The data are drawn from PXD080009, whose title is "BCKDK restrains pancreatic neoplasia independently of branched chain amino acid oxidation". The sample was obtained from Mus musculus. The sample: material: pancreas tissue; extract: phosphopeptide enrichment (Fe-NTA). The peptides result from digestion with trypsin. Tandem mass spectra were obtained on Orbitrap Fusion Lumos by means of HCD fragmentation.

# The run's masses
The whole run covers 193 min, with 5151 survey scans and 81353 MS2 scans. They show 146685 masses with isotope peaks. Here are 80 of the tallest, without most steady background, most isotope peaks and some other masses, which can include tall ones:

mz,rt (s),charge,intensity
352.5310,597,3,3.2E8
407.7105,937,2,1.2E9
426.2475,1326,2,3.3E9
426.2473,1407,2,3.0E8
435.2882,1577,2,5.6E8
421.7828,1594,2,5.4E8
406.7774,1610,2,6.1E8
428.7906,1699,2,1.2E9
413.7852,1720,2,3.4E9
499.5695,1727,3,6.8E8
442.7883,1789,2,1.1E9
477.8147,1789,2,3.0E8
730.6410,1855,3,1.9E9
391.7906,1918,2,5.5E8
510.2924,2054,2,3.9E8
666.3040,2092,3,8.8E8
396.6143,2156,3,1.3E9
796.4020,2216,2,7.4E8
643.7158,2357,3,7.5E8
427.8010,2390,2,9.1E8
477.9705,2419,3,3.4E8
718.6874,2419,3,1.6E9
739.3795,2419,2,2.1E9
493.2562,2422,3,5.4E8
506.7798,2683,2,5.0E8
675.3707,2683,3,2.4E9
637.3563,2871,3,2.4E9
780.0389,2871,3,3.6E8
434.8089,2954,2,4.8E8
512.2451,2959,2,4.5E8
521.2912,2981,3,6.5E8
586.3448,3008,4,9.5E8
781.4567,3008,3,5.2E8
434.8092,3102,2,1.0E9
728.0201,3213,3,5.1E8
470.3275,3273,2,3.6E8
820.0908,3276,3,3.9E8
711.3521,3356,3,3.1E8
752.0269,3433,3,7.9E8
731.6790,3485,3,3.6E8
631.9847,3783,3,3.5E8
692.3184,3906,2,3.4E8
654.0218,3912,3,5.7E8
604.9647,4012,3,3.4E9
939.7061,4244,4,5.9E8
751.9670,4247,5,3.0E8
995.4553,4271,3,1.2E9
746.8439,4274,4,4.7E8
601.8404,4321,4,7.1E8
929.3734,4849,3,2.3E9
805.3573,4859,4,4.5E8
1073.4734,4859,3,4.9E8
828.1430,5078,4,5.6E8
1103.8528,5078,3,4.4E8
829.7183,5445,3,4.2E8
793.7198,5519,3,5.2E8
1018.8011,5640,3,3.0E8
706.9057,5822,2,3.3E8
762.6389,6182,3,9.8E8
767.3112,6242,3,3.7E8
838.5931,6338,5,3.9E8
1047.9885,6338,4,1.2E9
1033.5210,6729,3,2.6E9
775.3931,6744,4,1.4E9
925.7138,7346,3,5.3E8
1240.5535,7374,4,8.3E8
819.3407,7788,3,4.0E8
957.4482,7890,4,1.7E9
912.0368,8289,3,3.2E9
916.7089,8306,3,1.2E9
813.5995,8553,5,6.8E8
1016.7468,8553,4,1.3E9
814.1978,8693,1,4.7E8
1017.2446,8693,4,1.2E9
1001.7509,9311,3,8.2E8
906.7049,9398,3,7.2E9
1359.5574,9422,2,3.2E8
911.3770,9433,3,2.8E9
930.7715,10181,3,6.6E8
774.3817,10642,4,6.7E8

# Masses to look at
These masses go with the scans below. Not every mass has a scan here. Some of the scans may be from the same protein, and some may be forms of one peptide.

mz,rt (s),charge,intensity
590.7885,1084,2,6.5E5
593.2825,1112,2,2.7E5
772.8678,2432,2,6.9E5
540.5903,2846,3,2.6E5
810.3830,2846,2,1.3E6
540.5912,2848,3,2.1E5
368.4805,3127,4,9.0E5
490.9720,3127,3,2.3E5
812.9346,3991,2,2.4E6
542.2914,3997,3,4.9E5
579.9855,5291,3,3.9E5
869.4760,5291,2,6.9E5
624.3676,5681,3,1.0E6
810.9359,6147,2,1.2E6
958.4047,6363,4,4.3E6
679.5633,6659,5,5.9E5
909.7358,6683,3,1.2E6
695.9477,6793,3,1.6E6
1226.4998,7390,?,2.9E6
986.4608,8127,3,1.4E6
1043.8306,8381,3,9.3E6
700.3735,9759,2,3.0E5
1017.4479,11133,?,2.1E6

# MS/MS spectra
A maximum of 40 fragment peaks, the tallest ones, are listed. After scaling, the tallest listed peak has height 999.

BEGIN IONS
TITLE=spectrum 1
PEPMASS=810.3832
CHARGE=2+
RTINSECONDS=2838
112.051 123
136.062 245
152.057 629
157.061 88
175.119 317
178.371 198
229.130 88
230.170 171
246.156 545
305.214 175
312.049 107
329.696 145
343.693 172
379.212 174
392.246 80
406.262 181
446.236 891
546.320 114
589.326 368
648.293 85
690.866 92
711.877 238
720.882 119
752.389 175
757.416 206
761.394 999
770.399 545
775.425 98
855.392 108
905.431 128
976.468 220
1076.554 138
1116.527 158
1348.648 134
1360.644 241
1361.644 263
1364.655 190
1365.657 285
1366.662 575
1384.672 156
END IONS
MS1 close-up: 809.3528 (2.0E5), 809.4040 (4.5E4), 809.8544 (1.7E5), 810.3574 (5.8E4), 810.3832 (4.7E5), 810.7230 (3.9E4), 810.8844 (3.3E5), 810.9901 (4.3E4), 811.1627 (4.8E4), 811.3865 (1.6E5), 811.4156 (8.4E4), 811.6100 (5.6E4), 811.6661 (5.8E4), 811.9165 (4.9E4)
Candidates, best first:
- (+304.21)-TAS(+79.97)AGTVSDAEAR	very high
Protein: Ras association (RalGDS/AF-6) and pleckstrin homology domains 1 (Raph1, F2Z3U3)
Labelled peaks: 175.119 (y1), 229.130 (y2-NH3), 246.156 (y2), 305.214 (tag ion), 406.262 (b1), 446.236 (y4), 546.320 (b3-H3PO4), 648.293 (y6), 761.394 (precursor-H3PO4²⁺), 775.425 (b6-H3PO4), 855.392 (b6-H2O), 905.431 (y9), 976.468 (y10), 1076.554 (b9-H3PO4), 1116.527 (y12-H3PO4)

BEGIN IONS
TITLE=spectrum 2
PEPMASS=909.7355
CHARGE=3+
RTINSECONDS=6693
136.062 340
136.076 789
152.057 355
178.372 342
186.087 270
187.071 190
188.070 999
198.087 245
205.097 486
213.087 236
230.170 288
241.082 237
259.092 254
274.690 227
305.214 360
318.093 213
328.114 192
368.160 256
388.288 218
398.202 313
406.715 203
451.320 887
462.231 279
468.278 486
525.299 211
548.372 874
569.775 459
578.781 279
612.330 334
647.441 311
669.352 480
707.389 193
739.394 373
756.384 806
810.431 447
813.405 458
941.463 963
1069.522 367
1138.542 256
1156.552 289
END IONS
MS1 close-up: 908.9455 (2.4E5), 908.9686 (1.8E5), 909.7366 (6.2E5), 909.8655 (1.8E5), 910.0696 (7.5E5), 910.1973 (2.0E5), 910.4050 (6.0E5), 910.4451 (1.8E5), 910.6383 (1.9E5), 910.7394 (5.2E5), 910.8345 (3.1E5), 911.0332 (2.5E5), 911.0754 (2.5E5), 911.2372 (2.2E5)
Candidates, best first:
- (+304.21)-YGSGSGQQSVTGVEESDDANSYW	very high
Protein: Stromal cell-derived factor 2-like protein 1 (Sdf2l1, Q9ESP1)
Labelled peaks: 136.076 (imm Y), 205.097 (y1), 305.214 (tag ion), 318.093 (internal-SDD), 368.160 (y2), 468.278 (b1), 525.299 (b2), 612.330 (b3), 669.352 (b4), 756.384 (b5), 813.405 (b6), 941.463 (b7), 1069.522 (b8), 1138.542 (b9-H2O), 1156.552 (b9)

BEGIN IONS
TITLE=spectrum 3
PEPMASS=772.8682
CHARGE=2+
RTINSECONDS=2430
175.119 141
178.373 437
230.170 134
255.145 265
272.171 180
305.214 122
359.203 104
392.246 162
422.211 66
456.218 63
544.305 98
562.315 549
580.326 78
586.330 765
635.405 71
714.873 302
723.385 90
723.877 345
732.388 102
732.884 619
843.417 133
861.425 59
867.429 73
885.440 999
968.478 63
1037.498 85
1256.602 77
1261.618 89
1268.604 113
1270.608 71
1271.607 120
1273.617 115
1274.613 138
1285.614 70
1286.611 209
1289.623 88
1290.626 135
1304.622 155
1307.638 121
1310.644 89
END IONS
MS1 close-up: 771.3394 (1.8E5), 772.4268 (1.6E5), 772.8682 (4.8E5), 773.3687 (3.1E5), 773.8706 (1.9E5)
Candidates, best first:
- (+304.21)-SST(+79.97)PSDINSPR	high
- (+304.21)-SSTPS(+79.97)DINSPR	very low
- (+304.21)-SS(+79.97)TPSDINSPR	very low
Protein: Kazrin (Kazn, Q69ZS8)
Labelled peaks (top candidate): 175.119 (y1), 255.145 (y2-NH3), 272.171 (y2), 305.214 (tag ion), 359.203 (y3), 392.246 (b1), 456.218 (y4-NH3), 562.315 (b3-H3PO4), 586.330 (y5), 723.877 (precursor-H3PO4²⁺), 861.425 (b6-H3PO4), 867.429 (y8-H2O), 885.440 (y8), 968.478 (y9-H3PO4)

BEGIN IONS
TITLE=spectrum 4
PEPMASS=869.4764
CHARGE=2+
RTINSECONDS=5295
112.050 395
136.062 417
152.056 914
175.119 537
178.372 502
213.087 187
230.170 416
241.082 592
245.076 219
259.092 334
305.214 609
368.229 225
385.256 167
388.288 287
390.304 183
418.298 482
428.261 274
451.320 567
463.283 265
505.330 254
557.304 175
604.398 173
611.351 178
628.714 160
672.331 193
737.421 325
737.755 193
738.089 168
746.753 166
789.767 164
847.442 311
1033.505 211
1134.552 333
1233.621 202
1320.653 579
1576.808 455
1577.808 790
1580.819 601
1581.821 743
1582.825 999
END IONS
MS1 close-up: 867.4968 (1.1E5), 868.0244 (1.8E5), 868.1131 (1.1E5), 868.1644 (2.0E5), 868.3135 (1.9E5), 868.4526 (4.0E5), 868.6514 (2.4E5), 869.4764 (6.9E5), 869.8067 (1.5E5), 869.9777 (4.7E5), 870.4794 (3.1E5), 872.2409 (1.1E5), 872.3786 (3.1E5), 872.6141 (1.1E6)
Candidates, best first:
- (+304.21)-LSVTGEQYGNPIR	very high
Protein: Stromal cell-derived factor 2-like protein 1 (Sdf2l1, Q9ESP1)
Labelled peaks: 175.119 (y1), 305.214 (tag ion), 368.229 (y3-NH3), 385.256 (y3), 390.304 (a1), 418.298 (b1), 505.330 (b2), 604.398 (b3), 847.442 (y7), 1033.505 (y9), 1134.552 (y10), 1233.621 (y11), 1320.653 (y12)

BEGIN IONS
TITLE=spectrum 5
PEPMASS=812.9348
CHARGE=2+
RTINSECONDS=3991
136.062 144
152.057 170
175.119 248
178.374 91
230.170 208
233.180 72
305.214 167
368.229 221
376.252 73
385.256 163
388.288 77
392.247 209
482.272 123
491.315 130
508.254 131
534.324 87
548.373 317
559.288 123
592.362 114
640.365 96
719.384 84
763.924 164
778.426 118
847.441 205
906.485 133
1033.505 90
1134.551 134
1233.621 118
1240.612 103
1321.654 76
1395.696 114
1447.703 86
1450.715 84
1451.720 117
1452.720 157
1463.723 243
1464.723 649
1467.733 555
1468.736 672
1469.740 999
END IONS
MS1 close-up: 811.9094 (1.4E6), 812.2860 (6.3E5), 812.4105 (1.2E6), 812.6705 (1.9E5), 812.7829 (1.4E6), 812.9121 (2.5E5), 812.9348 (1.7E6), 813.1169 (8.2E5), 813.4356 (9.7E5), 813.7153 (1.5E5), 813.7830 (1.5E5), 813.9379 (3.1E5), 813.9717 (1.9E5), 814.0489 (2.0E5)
Against scan 4, this peptide measures about 113.08 Da lighter. The peaks in common include scan 4's y1, y3, y7, y9, y10 and y11. Moved by the same mass: that scan's b2 to 392.247 (b1 here), b3 to 491.315 (b2 here).
Candidates, best first:
- (+304.21)-SVTGEQYGNPIR	very high
Protein: Stromal cell-derived factor 2-like protein 1 (Sdf2l1, Q9ESP1)
Labelled peaks: 175.119 (y1), 305.214 (tag ion), 368.229 (y3-NH3), 385.256 (y3), 392.247 (b1), 482.272 (y4-NH3), 491.315 (b2), 508.254 (y9-H2O²⁺), 592.362 (b3), 719.384 (y6), 778.426 (b5), 847.441 (y7), 906.485 (b6), 1033.505 (y9), 1134.551 (y10), 1233.621 (y11), 1240.612 (b9)

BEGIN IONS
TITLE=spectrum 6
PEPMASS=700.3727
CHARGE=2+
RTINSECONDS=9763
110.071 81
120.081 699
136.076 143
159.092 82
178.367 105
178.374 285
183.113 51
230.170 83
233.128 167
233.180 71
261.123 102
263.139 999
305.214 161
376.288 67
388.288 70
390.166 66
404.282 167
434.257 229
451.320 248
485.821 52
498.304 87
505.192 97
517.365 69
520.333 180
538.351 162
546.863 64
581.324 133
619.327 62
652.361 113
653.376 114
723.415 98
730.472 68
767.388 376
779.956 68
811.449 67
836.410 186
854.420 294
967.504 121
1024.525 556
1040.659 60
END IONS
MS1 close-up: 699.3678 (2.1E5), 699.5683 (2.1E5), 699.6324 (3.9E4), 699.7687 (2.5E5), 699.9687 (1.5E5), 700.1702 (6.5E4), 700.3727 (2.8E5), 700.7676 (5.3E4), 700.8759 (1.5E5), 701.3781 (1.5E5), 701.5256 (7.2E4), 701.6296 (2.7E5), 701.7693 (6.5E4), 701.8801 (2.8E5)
Candidates, best first:
- (+304.21)-EFADSLGIPF	very high
Protein: Ras-related protein Rab-1A (Rab1a, P62821)
Labelled peaks: 120.081 (imm F), 263.139 (y2), 305.214 (tag ion), 434.257 (b1), 581.324 (b2), 652.361 (b3), 767.388 (b4), 836.410 (b5-H2O), 854.420 (b5), 967.504 (b6), 1024.525 (b7)

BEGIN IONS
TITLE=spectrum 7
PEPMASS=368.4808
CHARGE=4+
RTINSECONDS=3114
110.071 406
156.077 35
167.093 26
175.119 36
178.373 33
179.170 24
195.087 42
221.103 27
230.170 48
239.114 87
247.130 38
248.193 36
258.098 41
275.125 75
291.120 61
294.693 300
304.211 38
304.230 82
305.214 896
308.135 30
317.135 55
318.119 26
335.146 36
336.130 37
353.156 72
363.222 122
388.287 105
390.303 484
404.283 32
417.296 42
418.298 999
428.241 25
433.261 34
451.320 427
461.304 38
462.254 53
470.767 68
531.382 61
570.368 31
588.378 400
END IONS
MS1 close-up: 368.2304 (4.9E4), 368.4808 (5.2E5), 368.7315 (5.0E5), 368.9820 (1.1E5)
Candidates, best first:
- (+304.21)-LLNTHHK(+304.21)	very high
Protein: Stromal cell-derived factor 2-like protein 1 (Sdf2l1, Q9ESP1)
Labelled peaks: 110.071 (imm H), 221.103 (internal-TH-H2O), 239.114 (internal-TH), 247.130 (internal-HH-CO), 275.125 (internal-HH), 294.693 (y2²⁺), 305.214 (tag ion), 335.146 (internal-NTH-H2O), 353.156 (internal-NTH), 363.222 (y3²⁺), 390.303 (a1), 418.298 (b1), 433.261 (b5-H2O²⁺), 451.320 (y1), 462.254 (y5-NH3²⁺), 470.767 (y5²⁺), 531.382 (b2), 570.368 (y2-H2O), 588.378 (y2)

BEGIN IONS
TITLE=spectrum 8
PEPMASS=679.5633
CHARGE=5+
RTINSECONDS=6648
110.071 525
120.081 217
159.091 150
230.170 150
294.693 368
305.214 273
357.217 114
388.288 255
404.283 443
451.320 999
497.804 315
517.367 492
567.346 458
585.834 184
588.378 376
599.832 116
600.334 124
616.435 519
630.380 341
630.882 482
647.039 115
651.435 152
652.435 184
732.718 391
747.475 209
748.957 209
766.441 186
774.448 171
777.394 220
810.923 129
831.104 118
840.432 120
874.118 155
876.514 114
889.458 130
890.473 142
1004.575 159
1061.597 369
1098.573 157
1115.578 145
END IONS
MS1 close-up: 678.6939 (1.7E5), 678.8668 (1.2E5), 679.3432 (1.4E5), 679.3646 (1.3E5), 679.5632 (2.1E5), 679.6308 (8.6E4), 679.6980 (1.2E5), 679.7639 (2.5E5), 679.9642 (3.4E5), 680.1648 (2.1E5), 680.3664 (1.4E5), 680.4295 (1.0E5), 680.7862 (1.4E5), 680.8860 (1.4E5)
Candidates, best first:
- (+304.21)-VLVMEGAGHPC(+57.02)YLDK(+304.21)PDEWHK(+304.21)	very high
Protein: Putative protein-lysine deacylase ABHD14B (Abhd14b, E9QN99)
Labelled peaks: 110.071 (imm H), 159.091 (imm W), 294.693 (y2²⁺), 305.214 (tag ion), 404.283 (b1), 451.320 (y1), 517.367 (b2), 588.378 (y2), 599.832 (b9²⁺), 600.334 (b9²⁺ isotope), 616.435 (b3), 732.718 (y12³⁺), 747.475 (b4), 831.104 (b17³⁺), 874.118 (b18³⁺), 876.514 (b5), 1004.575 (b7), 1061.597 (b8), 1098.573 (y12²⁺), 1115.578 (y6)

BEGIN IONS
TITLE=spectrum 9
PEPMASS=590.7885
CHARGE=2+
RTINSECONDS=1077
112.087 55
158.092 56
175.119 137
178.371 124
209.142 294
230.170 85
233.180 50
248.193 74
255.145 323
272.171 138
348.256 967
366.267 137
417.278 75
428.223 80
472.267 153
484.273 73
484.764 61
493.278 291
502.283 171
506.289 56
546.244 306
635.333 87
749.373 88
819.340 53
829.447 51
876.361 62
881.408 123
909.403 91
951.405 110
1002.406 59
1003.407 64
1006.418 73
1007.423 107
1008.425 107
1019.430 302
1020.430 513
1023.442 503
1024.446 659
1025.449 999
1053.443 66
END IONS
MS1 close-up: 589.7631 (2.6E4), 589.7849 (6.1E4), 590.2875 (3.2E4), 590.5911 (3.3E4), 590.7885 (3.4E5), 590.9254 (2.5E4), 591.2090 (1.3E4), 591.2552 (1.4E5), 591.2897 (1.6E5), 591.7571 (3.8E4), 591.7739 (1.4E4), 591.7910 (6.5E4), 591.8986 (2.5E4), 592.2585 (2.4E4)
Candidates, best first:
- (+304.21)-GGSEGGC(+57.02)PR	very high
Protein: Stromal cell-derived factor 2-like protein 1 (Sdf2l1, Q9ESP1)
Labelled peaks: 112.087 (imm R-NH3), 158.092 (y1-NH3), 175.119 (y1), 255.145 (y2-NH3), 272.171 (y2), 506.289 (b3), 546.244 (y5), 635.333 (b4), 749.373 (b6), 819.340 (y8), 881.408 (a7), 909.403 (b7)

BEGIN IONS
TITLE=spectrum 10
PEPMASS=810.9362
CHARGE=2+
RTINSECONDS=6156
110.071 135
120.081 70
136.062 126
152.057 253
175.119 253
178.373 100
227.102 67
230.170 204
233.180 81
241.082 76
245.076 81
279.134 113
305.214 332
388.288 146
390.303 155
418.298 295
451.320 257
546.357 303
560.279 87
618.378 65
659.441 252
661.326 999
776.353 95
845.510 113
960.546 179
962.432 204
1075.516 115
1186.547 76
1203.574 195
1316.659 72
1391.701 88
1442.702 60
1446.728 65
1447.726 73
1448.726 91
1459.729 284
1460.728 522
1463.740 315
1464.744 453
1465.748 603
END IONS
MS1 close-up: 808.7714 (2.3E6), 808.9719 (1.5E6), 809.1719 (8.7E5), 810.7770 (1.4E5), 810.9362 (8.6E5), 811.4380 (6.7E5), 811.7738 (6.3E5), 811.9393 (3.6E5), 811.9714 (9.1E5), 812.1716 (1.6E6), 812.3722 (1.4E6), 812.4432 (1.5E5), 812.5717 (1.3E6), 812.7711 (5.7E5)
Candidates, best first:
- (+304.21)-LQIWDTAGQER	moderate
- (+304.21)-LQLWDTAGQER	very low
Protein: Ras-related protein Rab-1A (Rab1a, P62821) (or a close relative)
Labelled peaks (top candidate): 175.119 (y1), 305.214 (tag ion), 390.303 (a1), 418.298 (b1), 546.357 (b2), 560.279 (y5), 659.441 (b3), 661.326 (y6), 776.353 (y7), 960.546 (b5), 962.432 (y8), 1075.516 (y9), 1186.547 (y10-NH3), 1203.574 (y10)

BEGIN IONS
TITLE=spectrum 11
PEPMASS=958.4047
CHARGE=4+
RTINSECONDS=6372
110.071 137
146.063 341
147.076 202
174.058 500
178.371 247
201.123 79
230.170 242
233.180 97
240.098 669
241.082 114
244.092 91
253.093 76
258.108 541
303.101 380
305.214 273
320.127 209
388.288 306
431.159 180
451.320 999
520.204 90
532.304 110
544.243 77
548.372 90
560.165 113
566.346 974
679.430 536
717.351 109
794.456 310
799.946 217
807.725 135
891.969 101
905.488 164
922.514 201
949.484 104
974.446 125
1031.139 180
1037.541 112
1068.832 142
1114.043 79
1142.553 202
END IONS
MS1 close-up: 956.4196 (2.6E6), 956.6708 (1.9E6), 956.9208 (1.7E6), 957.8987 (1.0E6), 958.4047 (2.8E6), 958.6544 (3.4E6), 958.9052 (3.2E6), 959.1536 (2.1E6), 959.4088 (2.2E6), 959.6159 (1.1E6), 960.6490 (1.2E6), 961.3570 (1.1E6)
Candidates, best first:
- (+42.01)-MEQLS(+79.97)DEEIDHGAEEDS(+79.97)DK(+304.21)EDQDLDK(+304.21)	very high
Protein: Ras association (RalGDS/AF-6) and pleckstrin homology domains 1 (Raph1, F2Z3U3)
Labelled peaks: 110.071 (imm H), 146.063 (a1), 174.058 (b1), 240.098 (internal-EQ-H2O), 244.092 (internal-DQ), 253.093 (internal-DH), 258.108 (internal-EQ), 303.101 (b2), 305.214 (tag ion), 431.159 (b3), 451.320 (y1), 544.243 (b4), 566.346 (y2), 679.430 (y3), 794.456 (y4), 799.946 (y8²⁺), 891.969 (y10-H3PO4²⁺), 905.488 (y5-NH3), 922.514 (y5), 949.484 (y11-H3PO4²⁺), 1037.541 (y6), 1114.043 (y14-H3PO4²⁺), 1142.553 (y15-H3PO4²⁺)

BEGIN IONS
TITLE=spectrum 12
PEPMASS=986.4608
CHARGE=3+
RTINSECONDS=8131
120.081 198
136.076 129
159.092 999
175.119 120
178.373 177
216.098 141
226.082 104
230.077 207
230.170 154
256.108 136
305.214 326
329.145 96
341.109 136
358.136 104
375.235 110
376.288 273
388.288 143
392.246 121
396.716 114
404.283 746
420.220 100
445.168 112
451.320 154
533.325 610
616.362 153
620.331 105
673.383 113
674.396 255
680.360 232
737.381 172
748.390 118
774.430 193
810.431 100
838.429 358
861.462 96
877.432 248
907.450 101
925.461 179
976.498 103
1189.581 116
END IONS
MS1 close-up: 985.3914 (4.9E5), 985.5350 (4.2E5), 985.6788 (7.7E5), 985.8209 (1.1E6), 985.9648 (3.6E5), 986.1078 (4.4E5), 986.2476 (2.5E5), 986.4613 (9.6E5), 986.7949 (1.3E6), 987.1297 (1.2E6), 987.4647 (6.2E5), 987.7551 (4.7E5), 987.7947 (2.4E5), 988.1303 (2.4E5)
Candidates, best first:
- (+304.21)-SNNQEVSAFGEDGEGDDLDLWTVR	high
Protein: Stromal cell-derived factor 2-like protein 1 (Sdf2l1, Q9ESP1)
Labelled peaks: 120.081 (imm F), 159.092 (imm W), 175.119 (y1), 305.214 (tag ion), 375.235 (y3), 392.246 (b1), 620.331 (b3), 674.396 (y5), 748.390 (b4), 877.432 (b5), 976.498 (b6), 1189.581 (y10)

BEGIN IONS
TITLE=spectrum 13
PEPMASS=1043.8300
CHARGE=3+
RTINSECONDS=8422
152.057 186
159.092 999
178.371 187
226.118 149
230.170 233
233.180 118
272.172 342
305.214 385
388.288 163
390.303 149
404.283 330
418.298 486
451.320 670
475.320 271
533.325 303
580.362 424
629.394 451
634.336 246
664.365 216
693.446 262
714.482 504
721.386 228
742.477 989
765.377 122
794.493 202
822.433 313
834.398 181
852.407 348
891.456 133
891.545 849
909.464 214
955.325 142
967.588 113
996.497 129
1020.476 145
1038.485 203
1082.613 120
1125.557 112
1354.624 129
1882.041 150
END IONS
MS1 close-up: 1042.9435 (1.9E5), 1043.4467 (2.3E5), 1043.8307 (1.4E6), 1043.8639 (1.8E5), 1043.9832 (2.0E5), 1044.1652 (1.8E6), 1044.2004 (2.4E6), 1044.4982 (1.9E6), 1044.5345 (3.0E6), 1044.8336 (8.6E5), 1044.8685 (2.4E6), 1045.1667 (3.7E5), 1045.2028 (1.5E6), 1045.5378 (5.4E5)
Candidates, best first:
- (+304.21)-LGPGLPQDGS(+79.97)DEEDEEWPTLEK(+304.21)	very high
Protein: Bystin (Bysl, O54825)
Labelled peaks: 159.092 (imm W), 226.118 (internal-PQ), 305.214 (tag ion), 390.303 (a1), 418.298 (b1), 451.320 (y1), 475.320 (b2), 580.362 (y2), 629.394 (b4), 693.446 (y3), 714.482 (a5), 742.477 (b5), 794.493 (y4), 891.545 (y5), 967.588 (b7), 1082.613 (b8)

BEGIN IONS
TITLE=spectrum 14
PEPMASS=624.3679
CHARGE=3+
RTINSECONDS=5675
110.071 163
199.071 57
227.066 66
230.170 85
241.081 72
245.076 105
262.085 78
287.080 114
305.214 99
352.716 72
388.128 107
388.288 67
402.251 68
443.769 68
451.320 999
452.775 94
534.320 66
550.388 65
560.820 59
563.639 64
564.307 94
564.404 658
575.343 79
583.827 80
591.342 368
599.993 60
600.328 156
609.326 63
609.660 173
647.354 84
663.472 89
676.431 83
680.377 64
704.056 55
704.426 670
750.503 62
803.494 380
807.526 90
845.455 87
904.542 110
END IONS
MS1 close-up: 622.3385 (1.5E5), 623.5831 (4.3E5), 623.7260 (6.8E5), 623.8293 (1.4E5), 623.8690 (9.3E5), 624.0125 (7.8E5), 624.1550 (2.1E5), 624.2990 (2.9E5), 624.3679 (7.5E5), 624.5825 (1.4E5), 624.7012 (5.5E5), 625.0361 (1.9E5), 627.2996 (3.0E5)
Candidates, best first:
- (+304.21)-ASAGLVTC(+57.02)GSVLK(+304.21)	very high
Protein: Stromal cell-derived factor 2-like protein 1 (Sdf2l1, Q9ESP1)
Labelled peaks: 262.085 (internal-TC(+57.02)), 305.214 (tag ion), 451.320 (y1), 534.320 (b3), 564.404 (y2), 591.342 (b4), 663.472 (y3), 676.431 (a5), 704.426 (b5), 750.503 (y4), 803.494 (b6), 807.526 (y5), 904.542 (b7)

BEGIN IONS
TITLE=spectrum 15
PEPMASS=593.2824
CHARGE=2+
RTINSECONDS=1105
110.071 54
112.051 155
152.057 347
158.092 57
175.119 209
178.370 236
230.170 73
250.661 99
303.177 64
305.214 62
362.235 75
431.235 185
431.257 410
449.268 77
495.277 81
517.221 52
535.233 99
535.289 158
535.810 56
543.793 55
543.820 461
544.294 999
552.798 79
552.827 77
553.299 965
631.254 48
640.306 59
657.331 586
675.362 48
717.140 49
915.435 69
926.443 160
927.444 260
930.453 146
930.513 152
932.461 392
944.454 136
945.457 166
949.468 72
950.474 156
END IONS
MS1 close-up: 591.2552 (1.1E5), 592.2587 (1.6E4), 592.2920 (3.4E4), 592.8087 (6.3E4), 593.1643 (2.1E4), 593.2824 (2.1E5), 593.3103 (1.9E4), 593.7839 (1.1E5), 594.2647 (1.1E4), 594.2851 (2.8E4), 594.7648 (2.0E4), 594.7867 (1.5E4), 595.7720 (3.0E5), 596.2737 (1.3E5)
Candidates, best first:
- (+304.21)-GS(+79.97)PEQQR	very high
Protein: Coiled-coil domain-containing protein 85A (Ccdc85a, Q5SP85)
Labelled peaks: 158.092 (y1-NH3), 175.119 (y1), 303.177 (y2), 305.214 (tag ion), 362.235 (b1), 431.235 (y3), 431.257 (b2-H3PO4), 544.294 (precursor-H3PO4²⁺), 640.306 (y5-NH3), 657.331 (y5)

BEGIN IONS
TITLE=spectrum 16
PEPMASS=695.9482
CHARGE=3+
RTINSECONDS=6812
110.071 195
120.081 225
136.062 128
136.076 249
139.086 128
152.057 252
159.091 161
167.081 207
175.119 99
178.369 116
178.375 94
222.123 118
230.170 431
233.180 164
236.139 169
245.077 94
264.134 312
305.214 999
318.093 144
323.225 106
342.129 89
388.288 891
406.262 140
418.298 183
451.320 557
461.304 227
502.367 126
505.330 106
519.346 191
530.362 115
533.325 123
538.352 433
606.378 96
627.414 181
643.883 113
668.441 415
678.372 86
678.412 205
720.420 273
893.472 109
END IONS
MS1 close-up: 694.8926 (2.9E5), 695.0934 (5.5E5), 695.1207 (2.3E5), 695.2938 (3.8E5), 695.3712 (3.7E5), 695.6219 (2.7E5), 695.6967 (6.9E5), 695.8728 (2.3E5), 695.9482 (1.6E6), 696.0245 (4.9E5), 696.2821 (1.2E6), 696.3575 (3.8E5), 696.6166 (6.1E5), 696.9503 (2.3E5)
Candidates, best first:
- (+304.21)-TLSNAEDYLDDEDS(+79.97)D	low
- (+304.21)-TLSNAEDY(+79.97)LDDEDSD	very low
Protein: Osteoclast-stimulating factor 1 (Ostf1, Q62422)
Labelled peaks (top candidate): 136.076 (imm Y), 305.214 (tag ion), 318.093 (y3-H3PO4), 406.262 (b1), 519.346 (b2), 606.378 (b3), 720.420 (b4)

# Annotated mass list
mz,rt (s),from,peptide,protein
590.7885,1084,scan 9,(+304.21)-GGSEGGC(+57.02)PR,Sdf2l1
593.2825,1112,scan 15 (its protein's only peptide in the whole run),(+304.21)-GS(+79.97)PEQQR,Ccdc85a (rests on one peptide)
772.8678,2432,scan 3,(+304.21)-SST(+79.97)PSDINSPR (site uncertain),Kazn
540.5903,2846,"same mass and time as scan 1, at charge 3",(+304.21)-TAS(+79.97)AGTVSDAEAR,Raph1
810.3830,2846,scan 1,(+304.21)-TAS(+79.97)AGTVSDAEAR,Raph1
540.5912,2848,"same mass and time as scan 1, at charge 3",(+304.21)-TAS(+79.97)AGTVSDAEAR,Raph1
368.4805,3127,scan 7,(+304.21)-LLNTHHK(+304.21),Sdf2l1
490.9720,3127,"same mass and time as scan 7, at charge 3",(+304.21)-LLNTHHK(+304.21),Sdf2l1
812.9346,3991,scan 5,(+304.21)-SVTGEQYGNPIR,Sdf2l1
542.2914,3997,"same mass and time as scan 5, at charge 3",(+304.21)-SVTGEQYGNPIR,Sdf2l1
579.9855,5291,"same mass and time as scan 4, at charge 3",(+304.21)-LSVTGEQYGNPIR,Sdf2l1
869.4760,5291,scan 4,(+304.21)-LSVTGEQYGNPIR,Sdf2l1
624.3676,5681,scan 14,(+304.21)-ASAGLVTC(+57.02)GSVLK(+304.21),Sdf2l1
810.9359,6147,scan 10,(+304.21)-LQIWDTAGQER (I or L uncertain),Rab1a (or a close relative)
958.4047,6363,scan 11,(+42.01)-MEQLS(+79.97)DEEIDHGAEEDS(+79.97)DK(+304.21)EDQDLDK(+304.21),Raph1
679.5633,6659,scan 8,(+304.21)-VLVMEGAGHPC(+57.02)YLDK(+304.21)PDEWHK(+304.21),Abhd14b
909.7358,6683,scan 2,(+304.21)-YGSGSGQQSVTGVEESDDANSYW,Sdf2l1
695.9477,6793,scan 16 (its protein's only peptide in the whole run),(+304.21)-TLSNAEDYLDDEDS(+79.97)D (site uncertain),Ostf1 (rests on one peptide)
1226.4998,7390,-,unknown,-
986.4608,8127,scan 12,(+304.21)-SNNQEVSAFGEDGEGDDLDLWTVR,Sdf2l1
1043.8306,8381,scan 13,(+304.21)-LGPGLPQDGS(+79.97)DEEDEEWPTLEK(+304.21),Bysl
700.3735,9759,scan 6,(+304.21)-EFADSLGIPF,Rab1a
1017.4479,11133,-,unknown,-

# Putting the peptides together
- Scans 1 and 11: 2 peptides of Ras association (RalGDS/AF-6) and pleckstrin homology domains 1 (Raph1, F2Z3U3). These scans cover residues 1-26 and 190-202 of its 1266 residues.
- Scans 2, 4, 5, 7, 9, 12 and 14: 7 peptides of Stromal cell-derived factor 2-like protein 1 (Sdf2l1, Q9ESP1). These scans cover residues 31-50, 60-82, 86-94, 125-148 and 171-183 of its 221 residues.
- Scans 6 and 10: 2 peptides of Ras-related protein Rab-1A (Rab1a, P62821). These scans cover residues 62-72 and 141-150 of its 205 residues. 1 of the peptides could also come from a close relative.